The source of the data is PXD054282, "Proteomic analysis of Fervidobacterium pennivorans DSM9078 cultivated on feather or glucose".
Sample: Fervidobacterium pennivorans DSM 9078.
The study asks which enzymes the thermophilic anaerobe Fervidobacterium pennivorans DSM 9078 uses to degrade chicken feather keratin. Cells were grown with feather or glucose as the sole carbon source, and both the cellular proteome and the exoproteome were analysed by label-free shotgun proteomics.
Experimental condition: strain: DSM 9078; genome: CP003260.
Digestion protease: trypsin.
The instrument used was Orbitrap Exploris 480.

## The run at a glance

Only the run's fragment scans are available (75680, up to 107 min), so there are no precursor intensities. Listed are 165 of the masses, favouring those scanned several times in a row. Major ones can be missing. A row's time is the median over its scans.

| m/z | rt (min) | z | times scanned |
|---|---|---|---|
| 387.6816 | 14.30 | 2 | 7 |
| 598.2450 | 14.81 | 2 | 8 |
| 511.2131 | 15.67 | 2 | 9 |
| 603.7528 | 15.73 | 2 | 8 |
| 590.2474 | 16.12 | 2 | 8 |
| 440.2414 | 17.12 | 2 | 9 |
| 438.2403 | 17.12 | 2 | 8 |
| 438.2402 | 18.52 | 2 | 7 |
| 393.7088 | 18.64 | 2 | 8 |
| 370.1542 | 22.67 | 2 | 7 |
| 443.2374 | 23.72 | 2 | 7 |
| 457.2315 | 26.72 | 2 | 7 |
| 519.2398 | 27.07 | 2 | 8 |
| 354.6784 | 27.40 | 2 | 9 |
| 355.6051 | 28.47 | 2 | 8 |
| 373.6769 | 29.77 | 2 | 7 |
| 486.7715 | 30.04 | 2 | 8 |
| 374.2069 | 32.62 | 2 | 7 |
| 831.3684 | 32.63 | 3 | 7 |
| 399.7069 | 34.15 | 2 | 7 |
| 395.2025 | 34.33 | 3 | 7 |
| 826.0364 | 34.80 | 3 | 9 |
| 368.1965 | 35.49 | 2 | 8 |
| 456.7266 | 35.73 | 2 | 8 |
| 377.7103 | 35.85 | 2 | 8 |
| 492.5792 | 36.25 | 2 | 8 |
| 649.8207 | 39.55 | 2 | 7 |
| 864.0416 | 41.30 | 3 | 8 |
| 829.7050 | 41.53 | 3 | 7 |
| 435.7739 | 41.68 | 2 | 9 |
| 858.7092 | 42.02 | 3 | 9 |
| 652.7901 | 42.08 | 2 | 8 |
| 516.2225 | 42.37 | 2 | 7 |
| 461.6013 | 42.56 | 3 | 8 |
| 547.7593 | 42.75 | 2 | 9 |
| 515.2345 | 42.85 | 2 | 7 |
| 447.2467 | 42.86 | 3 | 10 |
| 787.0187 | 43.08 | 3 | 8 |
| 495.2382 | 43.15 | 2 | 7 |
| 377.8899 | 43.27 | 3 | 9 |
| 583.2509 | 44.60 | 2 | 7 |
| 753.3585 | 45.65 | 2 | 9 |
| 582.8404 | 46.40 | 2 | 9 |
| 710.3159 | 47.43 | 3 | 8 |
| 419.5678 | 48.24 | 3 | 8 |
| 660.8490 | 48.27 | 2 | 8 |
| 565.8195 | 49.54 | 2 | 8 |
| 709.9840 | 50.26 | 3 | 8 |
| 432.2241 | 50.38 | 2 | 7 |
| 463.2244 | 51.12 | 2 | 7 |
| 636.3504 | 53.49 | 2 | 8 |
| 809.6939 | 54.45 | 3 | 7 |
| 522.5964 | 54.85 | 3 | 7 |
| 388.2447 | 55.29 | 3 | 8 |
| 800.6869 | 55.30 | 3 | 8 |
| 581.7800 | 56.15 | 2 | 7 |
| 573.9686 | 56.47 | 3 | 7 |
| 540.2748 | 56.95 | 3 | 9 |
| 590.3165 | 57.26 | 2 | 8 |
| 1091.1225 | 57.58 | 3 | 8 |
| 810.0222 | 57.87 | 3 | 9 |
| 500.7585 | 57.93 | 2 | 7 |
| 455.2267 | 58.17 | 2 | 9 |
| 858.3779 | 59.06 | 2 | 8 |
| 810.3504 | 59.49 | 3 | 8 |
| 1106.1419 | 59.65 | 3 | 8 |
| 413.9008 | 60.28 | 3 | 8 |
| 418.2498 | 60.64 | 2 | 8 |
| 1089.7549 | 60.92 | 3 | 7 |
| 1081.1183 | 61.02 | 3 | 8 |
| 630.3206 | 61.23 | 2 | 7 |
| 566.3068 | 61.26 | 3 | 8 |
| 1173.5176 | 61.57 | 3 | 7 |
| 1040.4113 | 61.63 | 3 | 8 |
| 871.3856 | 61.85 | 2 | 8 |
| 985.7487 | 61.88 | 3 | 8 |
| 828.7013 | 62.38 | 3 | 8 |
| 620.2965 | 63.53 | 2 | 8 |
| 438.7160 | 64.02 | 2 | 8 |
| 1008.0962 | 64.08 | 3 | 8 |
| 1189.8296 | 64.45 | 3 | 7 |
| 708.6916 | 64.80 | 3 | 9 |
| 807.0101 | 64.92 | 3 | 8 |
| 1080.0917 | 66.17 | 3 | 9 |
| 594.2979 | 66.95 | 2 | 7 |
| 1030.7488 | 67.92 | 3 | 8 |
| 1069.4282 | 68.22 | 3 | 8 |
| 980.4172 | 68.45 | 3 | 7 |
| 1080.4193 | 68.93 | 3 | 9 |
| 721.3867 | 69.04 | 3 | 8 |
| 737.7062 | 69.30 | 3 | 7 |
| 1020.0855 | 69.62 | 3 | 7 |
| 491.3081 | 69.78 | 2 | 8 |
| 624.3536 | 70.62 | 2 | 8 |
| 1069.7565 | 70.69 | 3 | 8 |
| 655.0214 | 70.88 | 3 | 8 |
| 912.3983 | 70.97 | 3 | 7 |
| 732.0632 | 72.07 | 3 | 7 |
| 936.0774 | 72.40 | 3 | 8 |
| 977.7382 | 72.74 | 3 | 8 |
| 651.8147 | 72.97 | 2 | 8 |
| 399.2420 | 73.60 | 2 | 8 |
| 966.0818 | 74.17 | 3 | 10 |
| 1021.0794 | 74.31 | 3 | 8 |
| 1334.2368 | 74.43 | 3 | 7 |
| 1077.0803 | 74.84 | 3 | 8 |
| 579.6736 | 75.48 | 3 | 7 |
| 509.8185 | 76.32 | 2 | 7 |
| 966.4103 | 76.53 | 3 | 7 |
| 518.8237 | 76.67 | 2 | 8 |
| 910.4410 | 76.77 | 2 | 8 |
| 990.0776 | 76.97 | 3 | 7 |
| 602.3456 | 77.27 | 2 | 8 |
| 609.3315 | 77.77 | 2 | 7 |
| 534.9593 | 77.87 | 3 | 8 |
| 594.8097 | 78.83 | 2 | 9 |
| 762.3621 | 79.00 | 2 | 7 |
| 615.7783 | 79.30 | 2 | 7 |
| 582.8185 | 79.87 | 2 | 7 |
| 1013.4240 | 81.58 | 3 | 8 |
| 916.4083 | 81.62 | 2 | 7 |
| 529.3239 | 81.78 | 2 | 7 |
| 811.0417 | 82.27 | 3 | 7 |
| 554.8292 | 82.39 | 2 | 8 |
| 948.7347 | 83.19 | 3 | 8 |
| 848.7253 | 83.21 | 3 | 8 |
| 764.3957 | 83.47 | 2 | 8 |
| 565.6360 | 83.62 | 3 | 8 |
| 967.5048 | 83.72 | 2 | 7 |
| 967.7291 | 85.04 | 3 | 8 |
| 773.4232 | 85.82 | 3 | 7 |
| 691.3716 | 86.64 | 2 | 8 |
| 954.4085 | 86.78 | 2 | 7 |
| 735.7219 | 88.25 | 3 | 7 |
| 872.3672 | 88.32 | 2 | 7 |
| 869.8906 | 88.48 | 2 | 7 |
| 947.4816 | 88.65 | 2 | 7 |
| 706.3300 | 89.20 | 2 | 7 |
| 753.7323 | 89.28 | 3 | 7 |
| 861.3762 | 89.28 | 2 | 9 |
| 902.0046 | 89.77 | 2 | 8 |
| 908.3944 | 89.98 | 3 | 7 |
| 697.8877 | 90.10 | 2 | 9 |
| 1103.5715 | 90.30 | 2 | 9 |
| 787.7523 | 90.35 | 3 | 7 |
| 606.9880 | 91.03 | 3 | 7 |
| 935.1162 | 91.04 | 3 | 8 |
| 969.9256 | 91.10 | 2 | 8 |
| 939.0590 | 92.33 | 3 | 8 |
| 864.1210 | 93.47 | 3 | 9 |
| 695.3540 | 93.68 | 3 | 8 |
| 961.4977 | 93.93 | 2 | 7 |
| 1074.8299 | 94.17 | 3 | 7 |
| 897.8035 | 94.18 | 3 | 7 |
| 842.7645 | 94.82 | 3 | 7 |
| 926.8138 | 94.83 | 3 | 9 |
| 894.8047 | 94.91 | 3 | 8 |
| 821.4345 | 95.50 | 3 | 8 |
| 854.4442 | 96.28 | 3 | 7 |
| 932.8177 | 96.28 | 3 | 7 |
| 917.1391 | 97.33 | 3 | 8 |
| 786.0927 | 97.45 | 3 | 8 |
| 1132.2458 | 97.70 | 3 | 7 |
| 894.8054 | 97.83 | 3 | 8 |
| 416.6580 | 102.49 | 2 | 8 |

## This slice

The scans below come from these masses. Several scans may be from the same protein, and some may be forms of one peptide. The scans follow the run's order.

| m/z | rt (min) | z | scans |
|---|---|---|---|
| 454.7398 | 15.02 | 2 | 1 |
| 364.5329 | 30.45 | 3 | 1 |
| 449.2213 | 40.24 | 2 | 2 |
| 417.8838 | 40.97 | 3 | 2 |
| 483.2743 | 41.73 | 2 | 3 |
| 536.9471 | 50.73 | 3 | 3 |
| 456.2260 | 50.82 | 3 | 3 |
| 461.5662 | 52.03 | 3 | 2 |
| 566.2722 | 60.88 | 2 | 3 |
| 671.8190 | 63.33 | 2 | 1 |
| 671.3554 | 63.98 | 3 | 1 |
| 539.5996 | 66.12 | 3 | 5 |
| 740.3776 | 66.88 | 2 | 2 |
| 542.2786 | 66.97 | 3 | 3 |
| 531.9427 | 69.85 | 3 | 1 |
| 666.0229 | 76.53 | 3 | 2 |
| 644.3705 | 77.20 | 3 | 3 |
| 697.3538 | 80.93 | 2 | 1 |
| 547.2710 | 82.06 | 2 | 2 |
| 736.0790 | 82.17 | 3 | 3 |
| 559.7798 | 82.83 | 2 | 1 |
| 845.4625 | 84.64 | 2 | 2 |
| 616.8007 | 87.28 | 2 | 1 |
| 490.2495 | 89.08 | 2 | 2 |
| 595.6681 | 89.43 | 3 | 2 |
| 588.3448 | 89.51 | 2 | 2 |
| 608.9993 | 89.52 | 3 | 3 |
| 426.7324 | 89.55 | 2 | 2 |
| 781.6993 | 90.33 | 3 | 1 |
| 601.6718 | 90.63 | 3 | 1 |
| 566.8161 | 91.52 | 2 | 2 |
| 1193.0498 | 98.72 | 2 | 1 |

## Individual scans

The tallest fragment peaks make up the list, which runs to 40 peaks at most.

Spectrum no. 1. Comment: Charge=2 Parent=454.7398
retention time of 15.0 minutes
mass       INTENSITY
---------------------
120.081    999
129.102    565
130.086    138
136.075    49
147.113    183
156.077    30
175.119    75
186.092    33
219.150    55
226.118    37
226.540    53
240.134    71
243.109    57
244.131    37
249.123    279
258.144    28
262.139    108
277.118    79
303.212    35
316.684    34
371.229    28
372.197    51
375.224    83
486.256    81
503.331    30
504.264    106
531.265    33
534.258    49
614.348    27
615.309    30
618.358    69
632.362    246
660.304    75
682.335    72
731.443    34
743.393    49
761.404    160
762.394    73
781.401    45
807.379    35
Peak identities: 120.081: immonium F | 129.102: y1-H2O | 130.086: y1-NH3 | 147.113: y1 | 240.134: int EK-H2O | 244.131: y2-H2O | 249.123: a2 | 258.144: int EK | 262.139: y2 | 277.118: b2 | 316.684: y5^2+ | 371.229: int KEI | 372.197: y6-H2O^2+ | 375.224: y3 | 486.256: y4-H2O | 504.264: y4 | 534.258: b4 | 614.348: y5-H2O | 632.362: y5 | 743.393: y6-H2O | 761.404: y6
First choice: FEKEIDK
Reliability: 99%
Competing matches: -
Protein: ABC-type dipeptide transport system, periplasmic component (Ferpe_1837, H9UEE5)

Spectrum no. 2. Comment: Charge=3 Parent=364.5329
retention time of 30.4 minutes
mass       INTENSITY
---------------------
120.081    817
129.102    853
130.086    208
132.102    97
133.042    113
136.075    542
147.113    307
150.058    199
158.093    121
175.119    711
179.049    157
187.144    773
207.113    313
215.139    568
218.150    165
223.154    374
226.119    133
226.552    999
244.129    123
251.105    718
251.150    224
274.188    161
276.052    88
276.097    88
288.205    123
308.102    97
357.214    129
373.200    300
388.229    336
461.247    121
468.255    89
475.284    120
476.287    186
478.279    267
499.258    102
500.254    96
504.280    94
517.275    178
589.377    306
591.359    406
Peak identities: 120.081: immonium F | 158.093: y1-NH3 | 175.119: y1 | 226.119: b2-H2O | 244.129: b2 | 274.188: y2 | 357.214: b3 | 388.229: y3 | 476.287: a4 | 499.258: y4-H2O | 500.254: y4-NH3 | 504.280: b4 | 517.275: y4
First choice: DKIFAENVR
Reliability: 99%
Competing matches: -
Protein: ABC-type dipeptide transport system, periplasmic component (Ferpe_1837, H9UEE5)

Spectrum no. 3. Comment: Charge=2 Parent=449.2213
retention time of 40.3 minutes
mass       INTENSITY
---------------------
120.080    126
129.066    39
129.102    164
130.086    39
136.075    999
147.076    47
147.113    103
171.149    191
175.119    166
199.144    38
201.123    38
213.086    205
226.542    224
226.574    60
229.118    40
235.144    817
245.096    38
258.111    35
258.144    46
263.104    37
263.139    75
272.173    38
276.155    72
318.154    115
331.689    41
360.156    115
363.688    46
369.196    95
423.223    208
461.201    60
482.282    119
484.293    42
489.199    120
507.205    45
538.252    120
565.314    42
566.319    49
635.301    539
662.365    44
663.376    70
Peak identities: 120.080: immonium F | 129.102: y1-H2O | 130.086: y1-NH3 | 136.075: immonium Y | 147.113: y1 | 213.086: int PD | 235.144: a2 | 258.144: y2-H2O | 263.104: int DF | 263.139: b2 | 276.155: y2 | 318.154: y5^2+ | 360.156: int PDF | 423.223: y3 | 489.199: int PDFE | 538.252: y4 | 635.301: y5
First choice: YVPDFEK
Reliability: 99%
Competing matches: -
Protein: ABC-type dipeptide transport system, periplasmic component (Ferpe_1837, H9UEE5)

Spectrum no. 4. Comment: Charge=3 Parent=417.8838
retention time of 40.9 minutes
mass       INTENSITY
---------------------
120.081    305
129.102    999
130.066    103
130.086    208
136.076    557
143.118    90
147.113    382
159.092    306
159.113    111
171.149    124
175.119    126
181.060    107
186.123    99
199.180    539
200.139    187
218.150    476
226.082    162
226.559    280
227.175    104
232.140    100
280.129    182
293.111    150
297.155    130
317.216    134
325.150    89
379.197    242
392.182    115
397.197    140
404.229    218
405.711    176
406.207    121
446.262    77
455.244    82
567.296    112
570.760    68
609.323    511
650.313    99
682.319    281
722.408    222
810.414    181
Peak identities: 129.102: y1-H2O | 130.086: y1-NH3 | 136.076: immonium Y | 147.113: y1 | 159.092: immonium W | 200.139: y2-H2O | 218.150: y2 | 226.082: b2-H2O | 325.150: b3-H2O | 397.197: y6-NH3^2+ | 404.229: y3 | 405.711: y6^2+ | 455.244: y7^2+ | 567.296: y4 | 682.319: y5 | 810.414: y6
First choice: ENVVKDYWAK
Reliability: 99%
Competing matches: -
Protein: ABC-type dipeptide transport system, periplasmic component (Ferpe_1837, H9UEE5)

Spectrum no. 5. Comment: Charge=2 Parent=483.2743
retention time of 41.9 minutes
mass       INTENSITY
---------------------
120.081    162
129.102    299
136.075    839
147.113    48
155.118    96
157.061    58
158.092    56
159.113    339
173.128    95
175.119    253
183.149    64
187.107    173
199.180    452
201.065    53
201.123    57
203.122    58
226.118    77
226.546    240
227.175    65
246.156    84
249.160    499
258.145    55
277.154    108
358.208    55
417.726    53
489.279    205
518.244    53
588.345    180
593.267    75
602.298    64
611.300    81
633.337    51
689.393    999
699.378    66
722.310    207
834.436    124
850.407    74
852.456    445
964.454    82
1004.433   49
Peak identities: 136.075: immonium Y | 158.092: y1-NH3 | 173.128: int TV-CO | 175.119: y1 | 201.123: int TV | 249.160: a2 | 277.154: b2 | 358.208: y3-NH3 | 417.726: y7-H2O^2+ | 489.279: y4 | 588.345: y5 | 689.393: y6 | 852.456: y7
First choice: IYTVNSLR
Reliability: 99%
Competing matches: -
Protein: ABC-type dipeptide transport system, periplasmic component (Ferpe_1837, H9UEE5)

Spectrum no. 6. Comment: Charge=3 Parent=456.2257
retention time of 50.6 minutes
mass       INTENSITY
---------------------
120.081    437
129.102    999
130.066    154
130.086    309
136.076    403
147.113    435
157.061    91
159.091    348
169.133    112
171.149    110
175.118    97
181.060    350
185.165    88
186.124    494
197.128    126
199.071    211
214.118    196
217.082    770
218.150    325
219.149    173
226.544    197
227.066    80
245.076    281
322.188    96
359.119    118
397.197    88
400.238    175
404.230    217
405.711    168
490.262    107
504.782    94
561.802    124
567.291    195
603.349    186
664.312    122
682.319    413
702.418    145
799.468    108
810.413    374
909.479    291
Relative to scan 4, the neutral mass is about 115.03 Da heavier. Recurring here: that scan's y1, y2, y3, y4, y5, y6 and y6^2+.
Peak identities: 129.102: y1-H2O | 130.086: y1-NH3 | 136.076: immonium Y | 147.113: y1 | 159.091: immonium W | 186.124: int NV-CO | 214.118: int NV | 217.082: a2 | 218.150: y2 | 227.066: b2-H2O | 245.076: b2 | 359.119: b3 | 397.197: y6-NH3^2+ | 404.230: y3 | 405.711: y6^2+ | 504.782: y8^2+ | 561.802: y9^2+ | 567.291: y4 | 664.312: y5-H2O | 682.319: y5 | 810.413: y6 | 909.479: y7
First choice: DENVVKDYWAK
Reliability: 99%
Competing matches: -
Protein: ABC-type dipeptide transport system, periplasmic component (Ferpe_1837, H9UEE5)

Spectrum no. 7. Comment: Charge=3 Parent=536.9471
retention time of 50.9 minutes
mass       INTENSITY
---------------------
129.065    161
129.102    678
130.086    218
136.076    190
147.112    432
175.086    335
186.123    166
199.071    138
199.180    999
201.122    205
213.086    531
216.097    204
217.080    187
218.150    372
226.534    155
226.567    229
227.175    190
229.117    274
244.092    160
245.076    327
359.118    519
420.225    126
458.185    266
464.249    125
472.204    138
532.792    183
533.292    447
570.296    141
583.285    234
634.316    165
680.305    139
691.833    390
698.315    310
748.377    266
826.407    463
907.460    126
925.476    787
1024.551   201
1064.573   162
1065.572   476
Peak identities: 129.102: y1-H2O | 130.086: y1-NH3 | 136.076: immonium Y | 147.112: y1 | 199.180: a2 | 201.122: y2-NH3 | 216.097: int EN-CO | 217.080: int DE-CO | 218.150: y2 | 227.175: b2 | 229.117: int LD | 244.092: int EN | 245.076: int DE | 359.118: int DEN | 420.225: y3 | 458.185: int DENV | 472.204: int LDEN | 583.285: y4 | 634.316: y10^2+ | 680.305: y5-H2O | 691.833: y11^2+ | 698.315: y5 | 748.377: y12^2+ | 826.407: y6 | 907.460: y7-H2O | 925.476: y7 | 1024.551: y8
First choice: ILDENVVKDYW[Oxidation]AK
Reliability: 90%
Competing matches: -
Protein: ABC-type dipeptide transport system, periplasmic component (Ferpe_1837, H9UEE5)

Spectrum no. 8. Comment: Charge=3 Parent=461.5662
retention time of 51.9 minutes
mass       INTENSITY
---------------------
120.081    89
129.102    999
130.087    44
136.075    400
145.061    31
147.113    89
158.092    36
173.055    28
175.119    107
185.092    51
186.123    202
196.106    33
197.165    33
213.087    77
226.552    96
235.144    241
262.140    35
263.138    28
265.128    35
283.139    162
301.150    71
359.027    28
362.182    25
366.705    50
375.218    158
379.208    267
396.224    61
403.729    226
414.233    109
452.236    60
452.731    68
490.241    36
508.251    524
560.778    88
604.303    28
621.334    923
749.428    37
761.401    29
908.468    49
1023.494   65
Compared with scan 1, the neutral mass is about 474.21 Da heavier. Recurring here: that scan's y1, y2, y3 and y6.
Peak identities: 120.081: immonium F | 129.102: y1-H2O | 130.087: y1-NH3 | 136.075: immonium Y | 147.113: y1 | 235.144: a2 | 262.140: y2 | 263.138: b2 | 375.218: y3 | 560.778: y9^2+ | 761.401: y6 | 908.468: y7 | 1023.494: y8
First choice: YVPDFEKEIDK
Reliability: 98%
Competing matches: -
Protein: ABC-type dipeptide transport system, periplasmic component (Ferpe_1837, H9UEE5)

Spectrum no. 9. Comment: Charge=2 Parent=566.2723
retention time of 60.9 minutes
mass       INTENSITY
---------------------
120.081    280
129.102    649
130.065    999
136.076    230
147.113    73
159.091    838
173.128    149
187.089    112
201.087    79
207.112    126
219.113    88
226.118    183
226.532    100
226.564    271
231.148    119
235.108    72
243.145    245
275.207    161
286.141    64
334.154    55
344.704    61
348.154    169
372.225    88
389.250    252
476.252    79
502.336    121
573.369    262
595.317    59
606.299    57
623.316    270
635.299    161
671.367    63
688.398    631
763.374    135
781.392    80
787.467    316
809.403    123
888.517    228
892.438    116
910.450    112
Peak identities: 120.081: immonium F | 129.102: y1-H2O | 136.076: immonium Y | 147.113: y1 | 207.112: a2 | 235.108: b2 | 635.299: y5
First choice: AYYVPDFEK
Reliability: 55%
Competing matches: something unlisted, probability 45%
Protein: ABC-type dipeptide transport system, periplasmic component (Ferpe_1837, H9UEE5), if the peptide is right

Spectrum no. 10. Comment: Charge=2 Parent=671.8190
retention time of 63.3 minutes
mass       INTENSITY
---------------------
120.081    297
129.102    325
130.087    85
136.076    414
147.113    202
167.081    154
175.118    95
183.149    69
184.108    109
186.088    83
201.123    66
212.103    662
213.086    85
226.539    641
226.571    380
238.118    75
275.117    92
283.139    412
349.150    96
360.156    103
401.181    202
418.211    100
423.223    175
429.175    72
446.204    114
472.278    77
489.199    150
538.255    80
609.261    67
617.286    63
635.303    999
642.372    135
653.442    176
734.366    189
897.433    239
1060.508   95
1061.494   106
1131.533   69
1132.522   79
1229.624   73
Compared with scan 3, this peptide measures about 445.20 Da heavier. Shared peaks include that scan's y1, y3, y4 and y5.
Peak identities: 120.081: immonium F | 129.102: y1-H2O | 130.087: y1-NH3 | 136.076: immonium Y | 147.113: y1 | 184.108: a2 | 186.088: int NA | 212.103: b2 | 213.086: int PD | 283.139: b3 | 349.150: int NAY | 360.156: int PDF | 418.211: a4 | 423.223: y3 | 429.175: b4-NH3 | 446.204: b4 | 489.199: int PDFE | 538.255: y4 | 609.261: b5 | 617.286: y5-H2O | 635.303: y5 | 734.366: y6 | 897.433: y7 | 1060.508: y8 | 1131.533: y9
First choice: PNAYYVPDFEK
Reliability: 99%
Competing matches: -
Protein: ABC-type dipeptide transport system, periplasmic component (Ferpe_1837, H9UEE5)

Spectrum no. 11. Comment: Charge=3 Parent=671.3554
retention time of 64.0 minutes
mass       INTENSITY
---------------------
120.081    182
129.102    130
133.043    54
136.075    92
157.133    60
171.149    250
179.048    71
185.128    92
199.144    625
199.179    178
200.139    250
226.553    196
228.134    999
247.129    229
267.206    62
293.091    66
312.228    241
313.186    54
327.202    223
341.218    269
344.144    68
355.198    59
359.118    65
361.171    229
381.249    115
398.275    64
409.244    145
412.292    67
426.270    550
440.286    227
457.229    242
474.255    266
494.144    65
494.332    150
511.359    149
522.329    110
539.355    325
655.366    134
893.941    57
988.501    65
Peak identities: none made
First choice: unassigned

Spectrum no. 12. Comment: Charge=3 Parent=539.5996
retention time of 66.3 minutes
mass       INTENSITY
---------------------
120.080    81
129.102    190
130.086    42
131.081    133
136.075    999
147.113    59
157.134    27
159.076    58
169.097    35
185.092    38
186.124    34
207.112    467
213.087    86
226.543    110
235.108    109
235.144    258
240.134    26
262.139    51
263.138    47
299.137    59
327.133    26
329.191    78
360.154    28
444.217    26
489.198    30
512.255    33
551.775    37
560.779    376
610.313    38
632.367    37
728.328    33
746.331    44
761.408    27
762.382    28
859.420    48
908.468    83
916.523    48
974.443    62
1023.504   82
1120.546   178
Relative to scan 8, the neutral mass is about 234.10 Da heavier. The peaks in common include that scan's y1, y2, y6, y7, y8 and y9^2+.
Peak identities: 120.080: immonium F | 129.102: y1-H2O | 130.086: y1-NH3 | 136.075: immonium Y | 147.113: y1 | 185.092: int PD-CO | 207.112: a2 | 213.087: int PD | 235.108: b2 | 235.144: int YV-CO | 262.139: y2 | 263.138: int YV | 299.137: int YY-CO | 327.133: int YY | 360.154: int PDF | 489.198: int PDFE | 512.255: y8^2+ | 551.775: y9-H2O^2+ | 560.779: y9^2+ | 610.313: y10^2+ | 632.367: y5 | 746.331: int PDFEKE | 761.408: y6 | 908.468: y7 | 1023.504: y8 | 1120.546: y9
First choice: AYYVPDFEKEIDK
Reliability: 99%
Competing matches: -
Protein: ABC-type dipeptide transport system, periplasmic component (Ferpe_1837, H9UEE5)

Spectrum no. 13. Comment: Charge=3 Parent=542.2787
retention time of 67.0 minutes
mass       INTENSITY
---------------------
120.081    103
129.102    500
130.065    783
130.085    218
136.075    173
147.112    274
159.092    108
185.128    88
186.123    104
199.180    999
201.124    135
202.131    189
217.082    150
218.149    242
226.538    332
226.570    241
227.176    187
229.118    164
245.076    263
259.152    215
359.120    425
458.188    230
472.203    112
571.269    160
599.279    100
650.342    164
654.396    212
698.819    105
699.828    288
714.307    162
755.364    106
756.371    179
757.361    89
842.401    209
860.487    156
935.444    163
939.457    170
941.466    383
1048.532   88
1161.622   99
Relative to scan 7, the neutral mass is about 15.99 Da heavier. Recurring here: scan 7's b2, y1 and y2. Shifted by that mass, divided by the ion's charge: scan 7's y4 to 599.279, y5 to 714.307, y6 to 842.401, y7 to 941.466, y11^2+ to 699.828.
Peak identities: 129.102: y1-H2O | 130.085: y1-NH3 | 136.075: immonium Y | 147.112: y1 | 159.092: immonium W | 199.180: a2 | 201.124: y2-NH3 | 217.082: int DE-CO | 218.149: y2 | 227.176: b2 | 229.118: int LD | 245.076: int DE | 359.120: int DEN | 458.188: int DENV | 472.203: int LDEN | 599.279: y4 | 699.828: y11^2+ | 714.307: y5 | 756.371: y12^2+ | 842.401: y6 | 941.466: y7
First choice: ILDENVVKDYW[Dioxidation]AK
Reliability: 90%
Competing matches: -
Protein: ABC-type dipeptide transport system, periplasmic component (Ferpe_1837, H9UEE5)

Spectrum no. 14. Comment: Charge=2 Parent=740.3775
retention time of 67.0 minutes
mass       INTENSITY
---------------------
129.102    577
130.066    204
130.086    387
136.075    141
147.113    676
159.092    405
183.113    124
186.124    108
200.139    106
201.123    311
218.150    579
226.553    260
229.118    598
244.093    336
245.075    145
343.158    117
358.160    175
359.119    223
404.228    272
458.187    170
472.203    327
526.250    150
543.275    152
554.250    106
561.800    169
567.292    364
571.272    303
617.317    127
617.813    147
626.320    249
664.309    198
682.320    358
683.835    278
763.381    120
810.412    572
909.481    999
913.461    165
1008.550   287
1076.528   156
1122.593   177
Against scan 6, this peptide measures about 113.09 Da heavier. The peaks in common include that scan's y1, y2, y3, y4, y5, y6, y7 and y9^2+. Moved by the same mass: scan 6's b2 to 358.160 (b3 here), b3 to 472.203 (b4 here).
Peak identities: 129.102: y1-H2O | 130.086: y1-NH3 | 136.075: immonium Y | 147.113: y1 | 159.092: immonium W | 200.139: y2-H2O | 201.123: a2 | 218.150: y2 | 229.118: b2 | 244.093: int EN | 245.075: int DE | 358.160: b3 | 359.119: int DEN | 404.228: y3 | 458.187: int DENV | 472.203: b4 | 543.275: a5 | 554.250: b5-NH3 | 561.800: y9^2+ | 567.292: y4 | 571.272: b5 | 617.317: y10-H2O^2+ | 617.813: y10-NH3^2+ | 626.320: y10^2+ | 664.309: y5-H2O | 682.320: y5 | 683.835: y11^2+ | 810.412: y6 | 909.481: y7 | 913.461: b8 | 1008.550: y8 | 1076.528: b9 | 1122.593: y9
First choice: LDENVVKDYWAK
Reliability: 99%
Competing matches: -
Protein: ABC-type dipeptide transport system, periplasmic component (Ferpe_1837, H9UEE5)

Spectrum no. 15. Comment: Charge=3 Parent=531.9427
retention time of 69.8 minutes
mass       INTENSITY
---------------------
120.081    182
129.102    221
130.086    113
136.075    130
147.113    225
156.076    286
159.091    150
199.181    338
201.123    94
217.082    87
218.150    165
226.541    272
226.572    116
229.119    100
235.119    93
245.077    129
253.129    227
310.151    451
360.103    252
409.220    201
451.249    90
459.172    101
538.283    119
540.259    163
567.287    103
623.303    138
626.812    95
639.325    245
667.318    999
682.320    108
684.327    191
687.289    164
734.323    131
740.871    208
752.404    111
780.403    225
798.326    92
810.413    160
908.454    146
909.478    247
Compared with scan 7, this peptide measures about 15.01 Da lighter. Recurring here: that scan's y1 and y2. Shifted by that mass, divided by the ion's charge: scan 7's y10^2+ to 626.812, y11^2+ to 684.327, y12^2+ to 740.871.
Peak identities: 129.102: y1-H2O | 130.086: y1-NH3 | 136.075: immonium Y | 147.113: y1 | 159.091: immonium W | 199.181: a2 | 201.123: y2-NH3 | 217.082: int DE-CO | 218.150: y2 | 229.119: int LD | 245.077: int DE | 360.103: int DEN[Deamidated] | 459.172: int DEN[Deamidated]V | 567.287: y4 | 626.812: y10^2+ | 682.320: y5 | 684.327: y11^2+ | 740.871: y12^2+ | 810.413: y6 | 909.478: y7
First choice: ILDEN[Deamidated]VVKDYWAK
Reliability: 95%
Competing matches: -
Protein: ABC-type dipeptide transport system, periplasmic component (Ferpe_1837, H9UEE5)

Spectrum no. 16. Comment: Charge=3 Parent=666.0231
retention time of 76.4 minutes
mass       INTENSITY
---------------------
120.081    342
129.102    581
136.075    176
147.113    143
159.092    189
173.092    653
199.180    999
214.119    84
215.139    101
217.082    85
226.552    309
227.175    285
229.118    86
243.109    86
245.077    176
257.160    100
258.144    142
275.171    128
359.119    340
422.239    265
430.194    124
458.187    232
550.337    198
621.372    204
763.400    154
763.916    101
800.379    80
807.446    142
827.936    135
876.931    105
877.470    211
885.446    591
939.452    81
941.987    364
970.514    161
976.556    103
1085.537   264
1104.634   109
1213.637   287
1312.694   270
Relative to scan 13, this peptide measures about 371.23 Da heavier. Shared peaks include scan 13's b2 and y1. Moved by the same mass, divided by the ion's charge: scan 13's y4 to 970.514 (y7 here), y5 to 1085.537 (y8 here), y6 to 1213.637 (y9 here), y7 to 1312.694 (y10 here), y11^2+ to 885.446 (y14^2+ here).
Peak identities: 120.081: immonium F | 129.102: y1-H2O | 136.075: immonium Y | 147.113: y1 | 159.092: immonium W | 199.180: a2 | 214.119: int NV | 217.082: int DE-CO | 227.175: b2 | 229.118: int LD | 245.077: int DE | 257.160: y2-H2O | 258.144: y2-NH3 | 275.171: y2 | 359.119: int DEN | 422.239: y3 | 458.187: int DENV | 550.337: y4 | 621.372: y5 | 807.446: y6 | 827.936: y13^2+ | 876.931: y14-NH3^2+ | 885.446: y14^2+ | 941.987: y15^2+ | 970.514: y7 | 1085.537: y8 | 1213.637: y9 | 1312.694: y10
First choice: ILDENVVKDYWAKFQK
Reliability: 99%
Competing matches: -
Protein: ABC-type dipeptide transport system, periplasmic component (Ferpe_1837, H9UEE5)

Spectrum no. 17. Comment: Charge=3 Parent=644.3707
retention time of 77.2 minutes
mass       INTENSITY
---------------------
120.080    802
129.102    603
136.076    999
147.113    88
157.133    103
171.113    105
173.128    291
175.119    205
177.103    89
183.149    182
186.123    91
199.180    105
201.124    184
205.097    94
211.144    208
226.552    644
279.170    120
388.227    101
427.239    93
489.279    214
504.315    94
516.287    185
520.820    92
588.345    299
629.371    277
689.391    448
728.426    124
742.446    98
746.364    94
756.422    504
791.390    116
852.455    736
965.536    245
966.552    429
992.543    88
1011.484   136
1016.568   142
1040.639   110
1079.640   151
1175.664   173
Peak identities: 136.076: immonium Y | 173.128: int TV-CO | 175.119: y1 | 183.149: int IP-CO | 201.124: int TV | 211.144: int IP | 427.239: b8^2+ | 489.279: y4 | 588.345: y5 | 689.391: y6 | 728.426: a7 | 756.422: b7 | 852.455: y7 | 965.536: y8 | 966.552: b9 | 1079.640: b10 | 1175.664: y10
First choice: KLASENIPLIYTVNSLR
Reliability: 35%
Competing matches: KIASENLPLIYTVNSLR, probability 30%; KLASENLPLIYTVNSLR, probability 30%
The I/L forms fit the peaks equally well.
Protein: ABC-type dipeptide transport system, periplasmic component (Ferpe_1837, H9UEE5)

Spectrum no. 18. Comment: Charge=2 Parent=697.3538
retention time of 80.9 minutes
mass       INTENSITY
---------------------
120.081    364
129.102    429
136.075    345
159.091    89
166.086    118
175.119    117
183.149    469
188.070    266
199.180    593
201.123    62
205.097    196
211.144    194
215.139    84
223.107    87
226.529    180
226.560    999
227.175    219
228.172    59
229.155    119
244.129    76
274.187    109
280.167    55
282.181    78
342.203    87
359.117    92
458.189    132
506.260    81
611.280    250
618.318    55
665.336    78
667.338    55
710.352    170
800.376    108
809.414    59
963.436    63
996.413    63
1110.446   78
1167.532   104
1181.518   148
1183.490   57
Relative to scan 16, this peptide measures about 602.35 Da lighter. Shared peaks include scan 16's b2. Moved by the same mass: that scan's y6 to 205.097 (y1 here), y9 to 611.280 (y4 here), y10 to 710.352 (y5 here).
Peak identities: 136.075: immonium Y | 159.091: immonium W | 199.180: a2 | 205.097: y1 | 227.175: b2 | 342.203: b3 | 359.117: int DEN | 458.189: int DENV | 506.260: int VKDY | 611.280: y4 | 667.338: b6-NH3 | 710.352: y5 | 809.414: y6 | 1167.532: y9
First choice: ILDENVVKDYW
Reliability: 99%
Competing matches: -
Protein: ABC-type dipeptide transport system, periplasmic component (Ferpe_1837, H9UEE5)

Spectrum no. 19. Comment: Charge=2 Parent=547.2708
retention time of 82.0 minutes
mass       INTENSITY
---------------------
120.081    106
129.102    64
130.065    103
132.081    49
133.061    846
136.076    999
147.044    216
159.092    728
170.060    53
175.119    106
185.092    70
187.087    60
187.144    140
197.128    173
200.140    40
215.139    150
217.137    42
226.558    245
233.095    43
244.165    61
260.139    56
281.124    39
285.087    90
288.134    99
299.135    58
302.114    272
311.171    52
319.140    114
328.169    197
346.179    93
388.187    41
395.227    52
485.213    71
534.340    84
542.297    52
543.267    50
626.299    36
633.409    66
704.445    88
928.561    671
Peak identities: 133.061: y1 | 159.092: immonium W | 187.144: a2 | 197.128: b2-H2O | 215.139: b2 | 233.095: int TM | 260.139: int TW-CO | 288.134: int TW | 302.114: y2-NH3 | 319.140: y2 | 328.169: b3-H2O | 346.179: b3
First choice: ITMLGGTTWN
Reliability: 75%
Competing matches: something unlisted, probability 25%
Protein: ABC-type dipeptide transport system, periplasmic component (Ferpe_1837, H9UEE5), if the peptide is right

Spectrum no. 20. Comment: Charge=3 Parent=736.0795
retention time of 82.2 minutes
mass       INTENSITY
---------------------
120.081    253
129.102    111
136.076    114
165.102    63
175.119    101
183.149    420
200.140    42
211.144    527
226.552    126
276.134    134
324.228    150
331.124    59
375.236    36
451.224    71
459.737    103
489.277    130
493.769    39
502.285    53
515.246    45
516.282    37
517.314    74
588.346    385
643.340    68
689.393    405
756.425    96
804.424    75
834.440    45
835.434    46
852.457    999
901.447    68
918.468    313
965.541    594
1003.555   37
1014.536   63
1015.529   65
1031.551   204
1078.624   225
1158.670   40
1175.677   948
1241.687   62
Peak identities: 120.081: immonium F | 136.076: immonium Y | 175.119: y1 | 183.149: int IP-CO | 211.144: int IP | 276.134: b2 | 324.228: int IPL | 331.124: int SEN | 375.236: y3 | 451.224: b8-NH3^2+ | 459.737: b8^2+ | 489.277: y4 | 516.282: b9^2+ | 517.314: b4 | 588.346: b5 | 689.393: y6 | 804.424: b7 | 834.440: y7-H2O | 835.434: y7-NH3 | 852.457: y7 | 901.447: b8-NH3 | 918.468: b8 | 965.541: y8 | 1003.555: a9 | 1031.551: b9 | 1078.624: y9 | 1175.677: y10 | 1241.687: b11
First choice: FQKLASENIPLIYTVNSLR
Reliability: 35%
Competing matches: FQKIASENLPLIYTVNSLR, probability 30%; FQKLASENLPLIYTVNSLR, probability 30%
The I/L forms fit the peaks equally well.
Protein: ABC-type dipeptide transport system, periplasmic component (Ferpe_1837, H9UEE5)

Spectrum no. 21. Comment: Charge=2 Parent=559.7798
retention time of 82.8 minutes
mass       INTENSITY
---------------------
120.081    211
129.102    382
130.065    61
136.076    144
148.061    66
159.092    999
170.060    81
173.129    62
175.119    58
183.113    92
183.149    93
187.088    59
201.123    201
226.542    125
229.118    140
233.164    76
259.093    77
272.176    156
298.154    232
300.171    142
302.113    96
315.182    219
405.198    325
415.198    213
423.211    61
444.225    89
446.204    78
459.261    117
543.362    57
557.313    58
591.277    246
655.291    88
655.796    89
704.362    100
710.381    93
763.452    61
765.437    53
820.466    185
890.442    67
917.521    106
Peak identities: 148.061: y1 | 159.092: immonium W | 201.123: a2 | 229.118: b2 | 259.093: y2-H2O | 272.176: int WL-CO | 300.171: int WL | 302.113: int DW | 315.182: int WK | 405.198: y3 | 415.198: b3 | 444.225: int WKE | 557.313: int LWKE | 591.277: y4 | 704.362: y5 | 890.442: y6
First choice: LDWLWKEE
Reliability: 99%
Competing matches: -
Protein: ABC-type dipeptide transport system, periplasmic component (Ferpe_1837, H9UEE5)

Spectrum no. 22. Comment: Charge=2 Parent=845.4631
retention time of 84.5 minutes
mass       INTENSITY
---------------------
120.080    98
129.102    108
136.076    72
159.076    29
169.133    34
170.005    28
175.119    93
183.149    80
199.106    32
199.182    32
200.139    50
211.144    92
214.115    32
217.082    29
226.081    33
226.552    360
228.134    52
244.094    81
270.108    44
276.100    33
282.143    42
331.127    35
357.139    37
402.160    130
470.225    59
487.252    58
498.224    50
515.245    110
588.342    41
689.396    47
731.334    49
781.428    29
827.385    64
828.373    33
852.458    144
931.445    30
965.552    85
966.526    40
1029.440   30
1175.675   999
Peak identities: 136.076: immonium Y | 159.076: b2 | 175.119: y1 | 183.149: int IP-CO | 200.139: int NI-CO | 211.144: int IP | 217.082: int SE | 226.081: int EN-H2O | 228.134: int NI | 244.094: int EN | 270.108: b3-H2O | 331.127: int SEN | 402.160: b4 | 487.252: a5 | 498.224: b5-NH3 | 515.245: b5 | 588.342: y5 | 689.396: y6 | 852.458: y7 | 965.552: y8 | 1175.675: y10
First choice: ASENIPLIYTVNSLR
Reliability: 50%
Competing matches: ASENLPLIYTVNSLR, probability 50%
The I/L forms fit the peaks equally well.
Protein: ABC-type dipeptide transport system, periplasmic component (Ferpe_1837, H9UEE5)

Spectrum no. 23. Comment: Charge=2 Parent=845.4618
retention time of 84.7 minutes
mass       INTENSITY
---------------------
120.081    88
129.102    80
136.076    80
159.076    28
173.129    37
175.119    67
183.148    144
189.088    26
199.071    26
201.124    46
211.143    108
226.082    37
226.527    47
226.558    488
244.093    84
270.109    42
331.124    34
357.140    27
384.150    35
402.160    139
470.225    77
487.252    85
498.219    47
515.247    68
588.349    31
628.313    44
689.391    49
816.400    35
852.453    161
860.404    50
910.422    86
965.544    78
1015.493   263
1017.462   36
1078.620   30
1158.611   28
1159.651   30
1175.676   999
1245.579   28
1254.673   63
Peak identities: 136.076: immonium Y | 159.076: b2 | 173.129: int TV-CO | 175.119: y1 | 183.148: int IP-CO | 201.124: int TV | 211.143: int IP | 226.082: int EN-H2O | 244.093: int EN | 270.109: b3-H2O | 331.124: int SEN | 384.150: b4-H2O | 402.160: b4 | 487.252: a5 | 498.219: b5-NH3 | 515.247: b5 | 588.349: y5 | 689.391: y6 | 852.453: y7 | 965.544: y8 | 1078.620: y9 | 1175.676: y10
First choice: ASENIPLIYTVNSLR
Reliability: 50%
Competing matches: ASENLPLIYTVNSLR, probability 50%
The I/L forms fit the peaks equally well.
Protein: ABC-type dipeptide transport system, periplasmic component (Ferpe_1837, H9UEE5)

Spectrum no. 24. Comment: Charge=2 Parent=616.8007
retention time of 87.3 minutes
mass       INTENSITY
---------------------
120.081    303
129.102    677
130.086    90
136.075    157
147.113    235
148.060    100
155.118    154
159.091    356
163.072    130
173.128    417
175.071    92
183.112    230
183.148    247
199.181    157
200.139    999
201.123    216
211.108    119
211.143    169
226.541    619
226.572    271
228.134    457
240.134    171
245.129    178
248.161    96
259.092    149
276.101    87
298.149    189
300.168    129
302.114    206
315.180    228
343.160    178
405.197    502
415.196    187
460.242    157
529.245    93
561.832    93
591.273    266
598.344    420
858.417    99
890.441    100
Compared with scan 21, this peptide measures about 114.04 Da heavier. Shared peaks include scan 21's y1, y3, y4 and y6. Shifted by that mass: scan 21's b2 to 343.160 (b3 here), b3 to 529.245 (b4 here).
Peak identities: 148.060: y1 | 159.091: immonium W | 200.139: a2 | 211.108: b2-NH3 | 228.134: b2 | 259.092: y2-H2O | 343.160: b3 | 405.197: y3 | 415.196: int LDW | 529.245: b4 | 591.273: y4 | 890.441: y6
First choice: NLDWLWKEE
Reliability: 99%
Competing matches: -
Protein: ABC-type dipeptide transport system, periplasmic component (Ferpe_1837, H9UEE5)

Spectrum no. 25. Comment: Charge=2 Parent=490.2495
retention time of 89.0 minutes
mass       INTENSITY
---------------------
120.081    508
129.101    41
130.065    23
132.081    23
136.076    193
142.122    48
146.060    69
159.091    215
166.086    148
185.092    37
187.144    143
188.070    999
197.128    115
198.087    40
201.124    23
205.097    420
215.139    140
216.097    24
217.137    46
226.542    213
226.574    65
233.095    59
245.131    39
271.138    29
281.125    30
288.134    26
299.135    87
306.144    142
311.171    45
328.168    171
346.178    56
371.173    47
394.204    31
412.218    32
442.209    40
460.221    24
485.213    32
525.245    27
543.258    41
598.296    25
Peak identities: 159.091: immonium W | 187.144: a2 | 197.128: b2-H2O | 198.087: int GGT-H2O | 205.097: y1 | 215.139: b2 | 216.097: int GGT | 288.134: y2-H2O | 306.144: y2 | 328.168: b3-H2O | 346.178: b3
First choice: ITMLGGTTW
Reliability: 98%
Competing matches: -
Protein: ABC-type dipeptide transport system, periplasmic component (Ferpe_1837, H9UEE5)

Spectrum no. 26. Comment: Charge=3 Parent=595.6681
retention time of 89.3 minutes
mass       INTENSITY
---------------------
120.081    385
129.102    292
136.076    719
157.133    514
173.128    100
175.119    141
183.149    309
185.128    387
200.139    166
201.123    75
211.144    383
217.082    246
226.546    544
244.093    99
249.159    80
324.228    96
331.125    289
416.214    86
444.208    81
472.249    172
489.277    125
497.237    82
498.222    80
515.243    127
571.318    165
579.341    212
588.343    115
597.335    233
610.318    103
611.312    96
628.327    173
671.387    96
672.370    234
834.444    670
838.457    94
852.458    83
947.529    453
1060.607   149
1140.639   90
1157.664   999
Peak identities: 136.076: immonium Y | 157.133: a2 | 173.128: int SL-CO | 175.119: y1 | 183.149: int IP-CO | 185.128: b2 | 201.123: int SL | 211.144: int IP | 217.082: int SE | 244.093: int EN | 324.228: int IPL | 331.125: int SEN | 444.208: int SENI | 472.249: y4-NH3 | 489.277: y4 | 497.237: b5-H2O | 498.222: b5-NH3 | 515.243: b5 | 571.318: y5-NH3 | 579.341: y10^2+ | 588.343: y5 | 610.318: b6-H2O | 628.327: b6 | 671.387: y6 | 834.444: y7 | 838.457: b8 | 947.529: y8 | 1060.607: y9 | 1140.639: y10-NH3 | 1157.664: y10
First choice: LASENIPLIYT[Dehydrated]VNSLR
Reliability: 30%
Competing matches: IASENLPLIYT[Dehydrated]VNSLR, probability 30%; LASENLPLIYT[Dehydrated]VNSLR, probability 30%
The I/L forms fit the peaks equally well.
Protein: ABC-type dipeptide transport system, periplasmic component (Ferpe_1837, H9UEE5)

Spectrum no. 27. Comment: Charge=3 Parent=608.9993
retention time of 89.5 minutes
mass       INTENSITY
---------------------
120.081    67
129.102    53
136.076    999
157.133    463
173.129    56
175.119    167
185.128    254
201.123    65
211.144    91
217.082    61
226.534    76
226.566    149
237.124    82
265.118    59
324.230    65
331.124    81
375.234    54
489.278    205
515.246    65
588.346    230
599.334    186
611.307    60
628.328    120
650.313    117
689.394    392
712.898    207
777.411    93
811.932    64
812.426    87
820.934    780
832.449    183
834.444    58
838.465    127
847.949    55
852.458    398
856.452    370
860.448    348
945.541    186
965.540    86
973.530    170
Peak identities: none made
First choice: no reliable match

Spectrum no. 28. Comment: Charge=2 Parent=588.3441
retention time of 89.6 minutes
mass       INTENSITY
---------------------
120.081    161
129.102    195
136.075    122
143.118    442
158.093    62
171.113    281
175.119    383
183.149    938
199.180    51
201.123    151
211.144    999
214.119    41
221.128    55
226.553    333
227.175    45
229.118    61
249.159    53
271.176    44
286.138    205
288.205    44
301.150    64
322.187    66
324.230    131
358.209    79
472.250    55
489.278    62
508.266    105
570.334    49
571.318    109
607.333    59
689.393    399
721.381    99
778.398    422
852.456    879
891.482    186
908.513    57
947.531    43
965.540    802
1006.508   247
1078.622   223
Compared with scan 5, the neutral mass is about 210.14 Da heavier. Shared peaks include scan 5's y1, y4, y6 and y7.
Peak identities: 136.075: immonium Y | 158.093: y1-NH3 | 175.119: y1 | 183.149: a2 | 199.180: int LI-CO | 201.123: int TV | 211.144: b2 | 214.119: int VN | 227.175: int LI | 271.176: y2-NH3 | 288.205: y2 | 301.150: int VNS | 324.230: b3 | 358.209: y3-NH3 | 472.250: y4-NH3 | 489.278: y4 | 570.334: b5-H2O | 571.318: y5-NH3 | 689.393: y6 | 852.456: y7 | 947.531: y8-H2O | 965.540: y8 | 1078.622: y9
First choice: PLIYTVNSLR
Reliability: 99%
Competing matches: -
Protein: ABC-type dipeptide transport system, periplasmic component (Ferpe_1837, H9UEE5)

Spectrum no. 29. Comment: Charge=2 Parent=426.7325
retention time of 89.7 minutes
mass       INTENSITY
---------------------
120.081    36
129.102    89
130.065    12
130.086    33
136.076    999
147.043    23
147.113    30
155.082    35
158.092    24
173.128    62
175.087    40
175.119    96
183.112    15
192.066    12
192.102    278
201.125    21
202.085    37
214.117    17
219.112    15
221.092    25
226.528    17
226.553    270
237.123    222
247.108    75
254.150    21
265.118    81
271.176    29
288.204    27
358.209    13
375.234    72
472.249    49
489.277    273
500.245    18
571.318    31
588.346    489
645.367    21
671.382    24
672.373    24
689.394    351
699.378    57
Relative to scan 5, the neutral mass is about 113.08 Da lighter. Recurring here: that scan's y1, y4, y5 and y6.
Peak identities: 136.076: immonium Y | 158.092: y1-NH3 | 173.128: int TV-CO | 175.119: y1 | 183.112: int TV-H2O | 201.125: int TV | 214.117: int VN | 237.123: a2 | 247.108: b2-H2O | 265.118: b2 | 271.176: y2-NH3 | 288.204: y2 | 358.209: y3-NH3 | 375.234: y3 | 472.249: y4-NH3 | 489.277: y4 | 571.318: y5-NH3 | 588.346: y5 | 671.382: y6-H2O | 672.373: y6-NH3 | 689.394: y6
First choice: YTVNSLR
Reliability: 99%
Competing matches: -
Protein: ABC-type dipeptide transport system, periplasmic component (Ferpe_1837, H9UEE5)

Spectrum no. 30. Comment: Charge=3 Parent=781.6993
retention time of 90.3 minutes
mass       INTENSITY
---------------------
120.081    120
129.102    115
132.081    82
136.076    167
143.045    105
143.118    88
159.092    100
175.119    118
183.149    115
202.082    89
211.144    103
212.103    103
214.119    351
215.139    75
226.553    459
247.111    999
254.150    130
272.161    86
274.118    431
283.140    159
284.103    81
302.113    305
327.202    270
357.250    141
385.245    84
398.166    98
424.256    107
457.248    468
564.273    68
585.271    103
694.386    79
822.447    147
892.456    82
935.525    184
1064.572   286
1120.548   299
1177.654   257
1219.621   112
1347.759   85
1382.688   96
Peak identities: 120.081: immonium F | 129.102: y1-H2O | 136.076: immonium Y | 159.092: immonium W | 274.118: a2 | 283.140: int PNA | 284.103: b2-H2O | 302.113: b2 | 398.166: int DPNA | 1120.548: y9 | 1219.621: y10 | 1382.688: y11
First choice: DWVDPNAYYVPDFEKEIDK
Reliability: 60%
Competing matches: something unlisted, probability 40%
Protein: ABC-type dipeptide transport system, periplasmic component (Ferpe_1837, H9UEE5), if the peptide is right

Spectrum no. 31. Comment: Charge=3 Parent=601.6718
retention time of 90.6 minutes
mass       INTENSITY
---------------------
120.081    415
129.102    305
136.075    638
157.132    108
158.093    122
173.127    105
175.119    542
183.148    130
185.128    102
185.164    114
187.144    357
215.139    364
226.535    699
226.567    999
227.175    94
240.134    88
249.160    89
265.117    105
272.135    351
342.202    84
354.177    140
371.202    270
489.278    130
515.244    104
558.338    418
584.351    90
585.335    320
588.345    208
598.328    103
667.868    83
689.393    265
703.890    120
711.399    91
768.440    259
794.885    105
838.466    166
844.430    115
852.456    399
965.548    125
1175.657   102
Peak identities: 136.075: immonium Y | 157.132: a2 | 158.093: y1-NH3 | 175.119: y1 | 185.128: b2 | 489.278: y4 | 515.244: b5 | 588.345: y5 | 689.393: y6 | 838.466: b8 | 852.456: y7 | 965.548: y8
First choice: LASENIPLIYTVNSLR
Reliability: 35%
Competing matches: IASENLPLIYTVNSLR, probability 30%; LASENLPLIYTVNSLR, probability 30%
The I/L forms fit the peaks equally well.
Protein: ABC-type dipeptide transport system, periplasmic component (Ferpe_1837, H9UEE5)

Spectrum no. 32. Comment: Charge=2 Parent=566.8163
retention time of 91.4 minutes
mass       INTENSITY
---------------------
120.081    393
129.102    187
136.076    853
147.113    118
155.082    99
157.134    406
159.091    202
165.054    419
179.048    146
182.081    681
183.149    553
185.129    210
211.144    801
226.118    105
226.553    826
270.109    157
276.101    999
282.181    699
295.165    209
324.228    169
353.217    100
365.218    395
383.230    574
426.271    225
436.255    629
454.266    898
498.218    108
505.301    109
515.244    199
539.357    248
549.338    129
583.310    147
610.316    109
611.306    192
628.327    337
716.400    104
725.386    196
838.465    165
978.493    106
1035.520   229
Peak identities: 136.076: immonium Y | 157.134: a2 | 182.081: y1 | 185.129: b2 | 295.165: y2 | 324.228: int IPL | 498.218: b5-NH3 | 505.301: y4 | 515.244: b5 | 610.316: b6-H2O | 611.306: b6-NH3 | 628.327: b6 | 725.386: b7 | 838.465: b8
First choice: LASENIPLIY
Reliability: 35%
Competing matches: IASENLPLIY, probability 30%; LASENLPLIY, probability 30%
The I/L forms fit the peaks equally well.
Protein: ABC-type dipeptide transport system, periplasmic component (Ferpe_1837, H9UEE5)

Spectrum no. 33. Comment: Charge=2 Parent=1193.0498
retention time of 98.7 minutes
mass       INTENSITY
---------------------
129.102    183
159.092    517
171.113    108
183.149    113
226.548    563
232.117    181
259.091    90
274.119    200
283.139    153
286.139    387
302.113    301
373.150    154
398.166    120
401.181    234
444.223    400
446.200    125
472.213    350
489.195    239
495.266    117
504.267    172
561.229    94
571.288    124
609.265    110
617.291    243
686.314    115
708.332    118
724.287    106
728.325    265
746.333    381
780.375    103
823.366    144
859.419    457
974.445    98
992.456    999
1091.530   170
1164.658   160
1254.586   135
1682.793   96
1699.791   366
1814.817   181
Peak identities: 159.092: immonium W | 171.113: b2 | 274.119: int DW-CO | 283.139: int PNA | 286.139: b3 | 302.113: int DW | 373.150: int ADW | 398.166: int DPNA | 401.181: int DWV | 444.223: a4 | 446.200: int PNAY | 472.213: b4 | 489.195: int PDFE | 504.267: y4 | 571.288: b5 | 609.265: int PNAYY | 617.291: int PDFEK | 686.314: b6 | 708.332: int PNAYYV | 746.333: int PDFEKE | 780.375: y6 | 974.445: y8-H2O | 992.456: y8 | 1091.530: y9 | 1254.586: y10 | 1699.791: y14 | 1814.817: y15
First choice: VADWVDPNAYYVPDFEKEID
Reliability: 99%
Competing matches: -
Protein: ABC-type dipeptide transport system, periplasmic component (Ferpe_1837, H9UEE5)

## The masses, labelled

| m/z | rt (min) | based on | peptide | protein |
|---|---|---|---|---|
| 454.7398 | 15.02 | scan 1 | FEKEIDK | ABC-type dipeptide transport system, periplasmic component (H9UEE5) |
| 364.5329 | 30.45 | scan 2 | DKIFAENVR | ABC-type dipeptide transport system, periplasmic component (H9UEE5) |
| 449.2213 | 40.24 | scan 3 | YVPDFEK | ABC-type dipeptide transport system, periplasmic component (H9UEE5) |
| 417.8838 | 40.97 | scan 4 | ENVVKDYWAK | ABC-type dipeptide transport system, periplasmic component (H9UEE5) |
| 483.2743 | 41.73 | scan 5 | IYTVNSLR | ABC-type dipeptide transport system, periplasmic component (H9UEE5) |
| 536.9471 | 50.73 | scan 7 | ILDENVVKDYW[Oxidation]AK | ABC-type dipeptide transport system, periplasmic component (H9UEE5) |
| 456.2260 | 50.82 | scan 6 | DENVVKDYWAK | ABC-type dipeptide transport system, periplasmic component (H9UEE5) |
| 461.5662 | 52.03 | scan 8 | YVPDFEKEIDK | ABC-type dipeptide transport system, periplasmic component (H9UEE5) |
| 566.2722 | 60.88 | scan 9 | AYYVPDFEK (uncertain) | ABC-type dipeptide transport system, periplasmic component (H9UEE5), if the peptide is right |
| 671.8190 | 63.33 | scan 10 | PNAYYVPDFEK | ABC-type dipeptide transport system, periplasmic component (H9UEE5) |
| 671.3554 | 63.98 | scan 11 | no label | - |
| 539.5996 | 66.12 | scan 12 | AYYVPDFEKEIDK | ABC-type dipeptide transport system, periplasmic component (H9UEE5) |
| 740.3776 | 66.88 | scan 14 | LDENVVKDYWAK | ABC-type dipeptide transport system, periplasmic component (H9UEE5) |
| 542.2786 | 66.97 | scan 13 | ILDENVVKDYW[Dioxidation]AK | ABC-type dipeptide transport system, periplasmic component (H9UEE5) |
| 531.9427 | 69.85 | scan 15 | ILDEN[Deamidated]VVKDYWAK | ABC-type dipeptide transport system, periplasmic component (H9UEE5) |
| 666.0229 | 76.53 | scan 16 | ILDENVVKDYWAKFQK | ABC-type dipeptide transport system, periplasmic component (H9UEE5) |
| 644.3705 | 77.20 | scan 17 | KLASENIPLIYTVNSLR (I or L uncertain) | ABC-type dipeptide transport system, periplasmic component (H9UEE5) |
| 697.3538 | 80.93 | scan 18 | ILDENVVKDYW | ABC-type dipeptide transport system, periplasmic component (H9UEE5) |
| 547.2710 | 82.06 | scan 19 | ITMLGGTTWN (uncertain) | ABC-type dipeptide transport system, periplasmic component (H9UEE5), if the peptide is right |
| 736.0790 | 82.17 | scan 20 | FQKLASENIPLIYTVNSLR (I or L uncertain) | ABC-type dipeptide transport system, periplasmic component (H9UEE5) |
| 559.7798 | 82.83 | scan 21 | LDWLWKEE | ABC-type dipeptide transport system, periplasmic component (H9UEE5) |
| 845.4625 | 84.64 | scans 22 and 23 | ASENIPLIYTVNSLR (I or L uncertain) | ABC-type dipeptide transport system, periplasmic component (H9UEE5) |
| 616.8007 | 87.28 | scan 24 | NLDWLWKEE | ABC-type dipeptide transport system, periplasmic component (H9UEE5) |
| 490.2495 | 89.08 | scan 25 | ITMLGGTTW | ABC-type dipeptide transport system, periplasmic component (H9UEE5) |
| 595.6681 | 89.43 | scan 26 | LASENIPLIYT[Dehydrated]VNSLR (I or L uncertain) | ABC-type dipeptide transport system, periplasmic component (H9UEE5) |
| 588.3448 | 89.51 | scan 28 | PLIYTVNSLR | ABC-type dipeptide transport system, periplasmic component (H9UEE5) |
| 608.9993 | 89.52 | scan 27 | no label | - |
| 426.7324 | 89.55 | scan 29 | YTVNSLR | ABC-type dipeptide transport system, periplasmic component (H9UEE5) |
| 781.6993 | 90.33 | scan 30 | DWVDPNAYYVPDFEKEIDK (uncertain) | ABC-type dipeptide transport system, periplasmic component (H9UEE5), if the peptide is right |
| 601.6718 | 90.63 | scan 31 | LASENIPLIYTVNSLR (I or L uncertain) | ABC-type dipeptide transport system, periplasmic component (H9UEE5) |
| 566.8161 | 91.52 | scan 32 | LASENIPLIY (I or L uncertain) | ABC-type dipeptide transport system, periplasmic component (H9UEE5) |
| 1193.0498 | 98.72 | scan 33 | VADWVDPNAYYVPDFEKEID | ABC-type dipeptide transport system, periplasmic component (H9UEE5) |

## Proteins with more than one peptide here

- Scans 1, 2, 3, 4, 5, 6, 7, 8, 10, 12, 13, 14, 15, 16, 17, 18, 20, 21, 22, 23, 24, 25, 26, 28, 29, 31, 32 and 33: 24 peptides of ABC-type dipeptide transport system, periplasmic component (Ferpe_1837, H9UEE5). These scans cover residues 488-547 and 560-577 of its 577 residues. Scans 9, 19 and 30 may belong here too.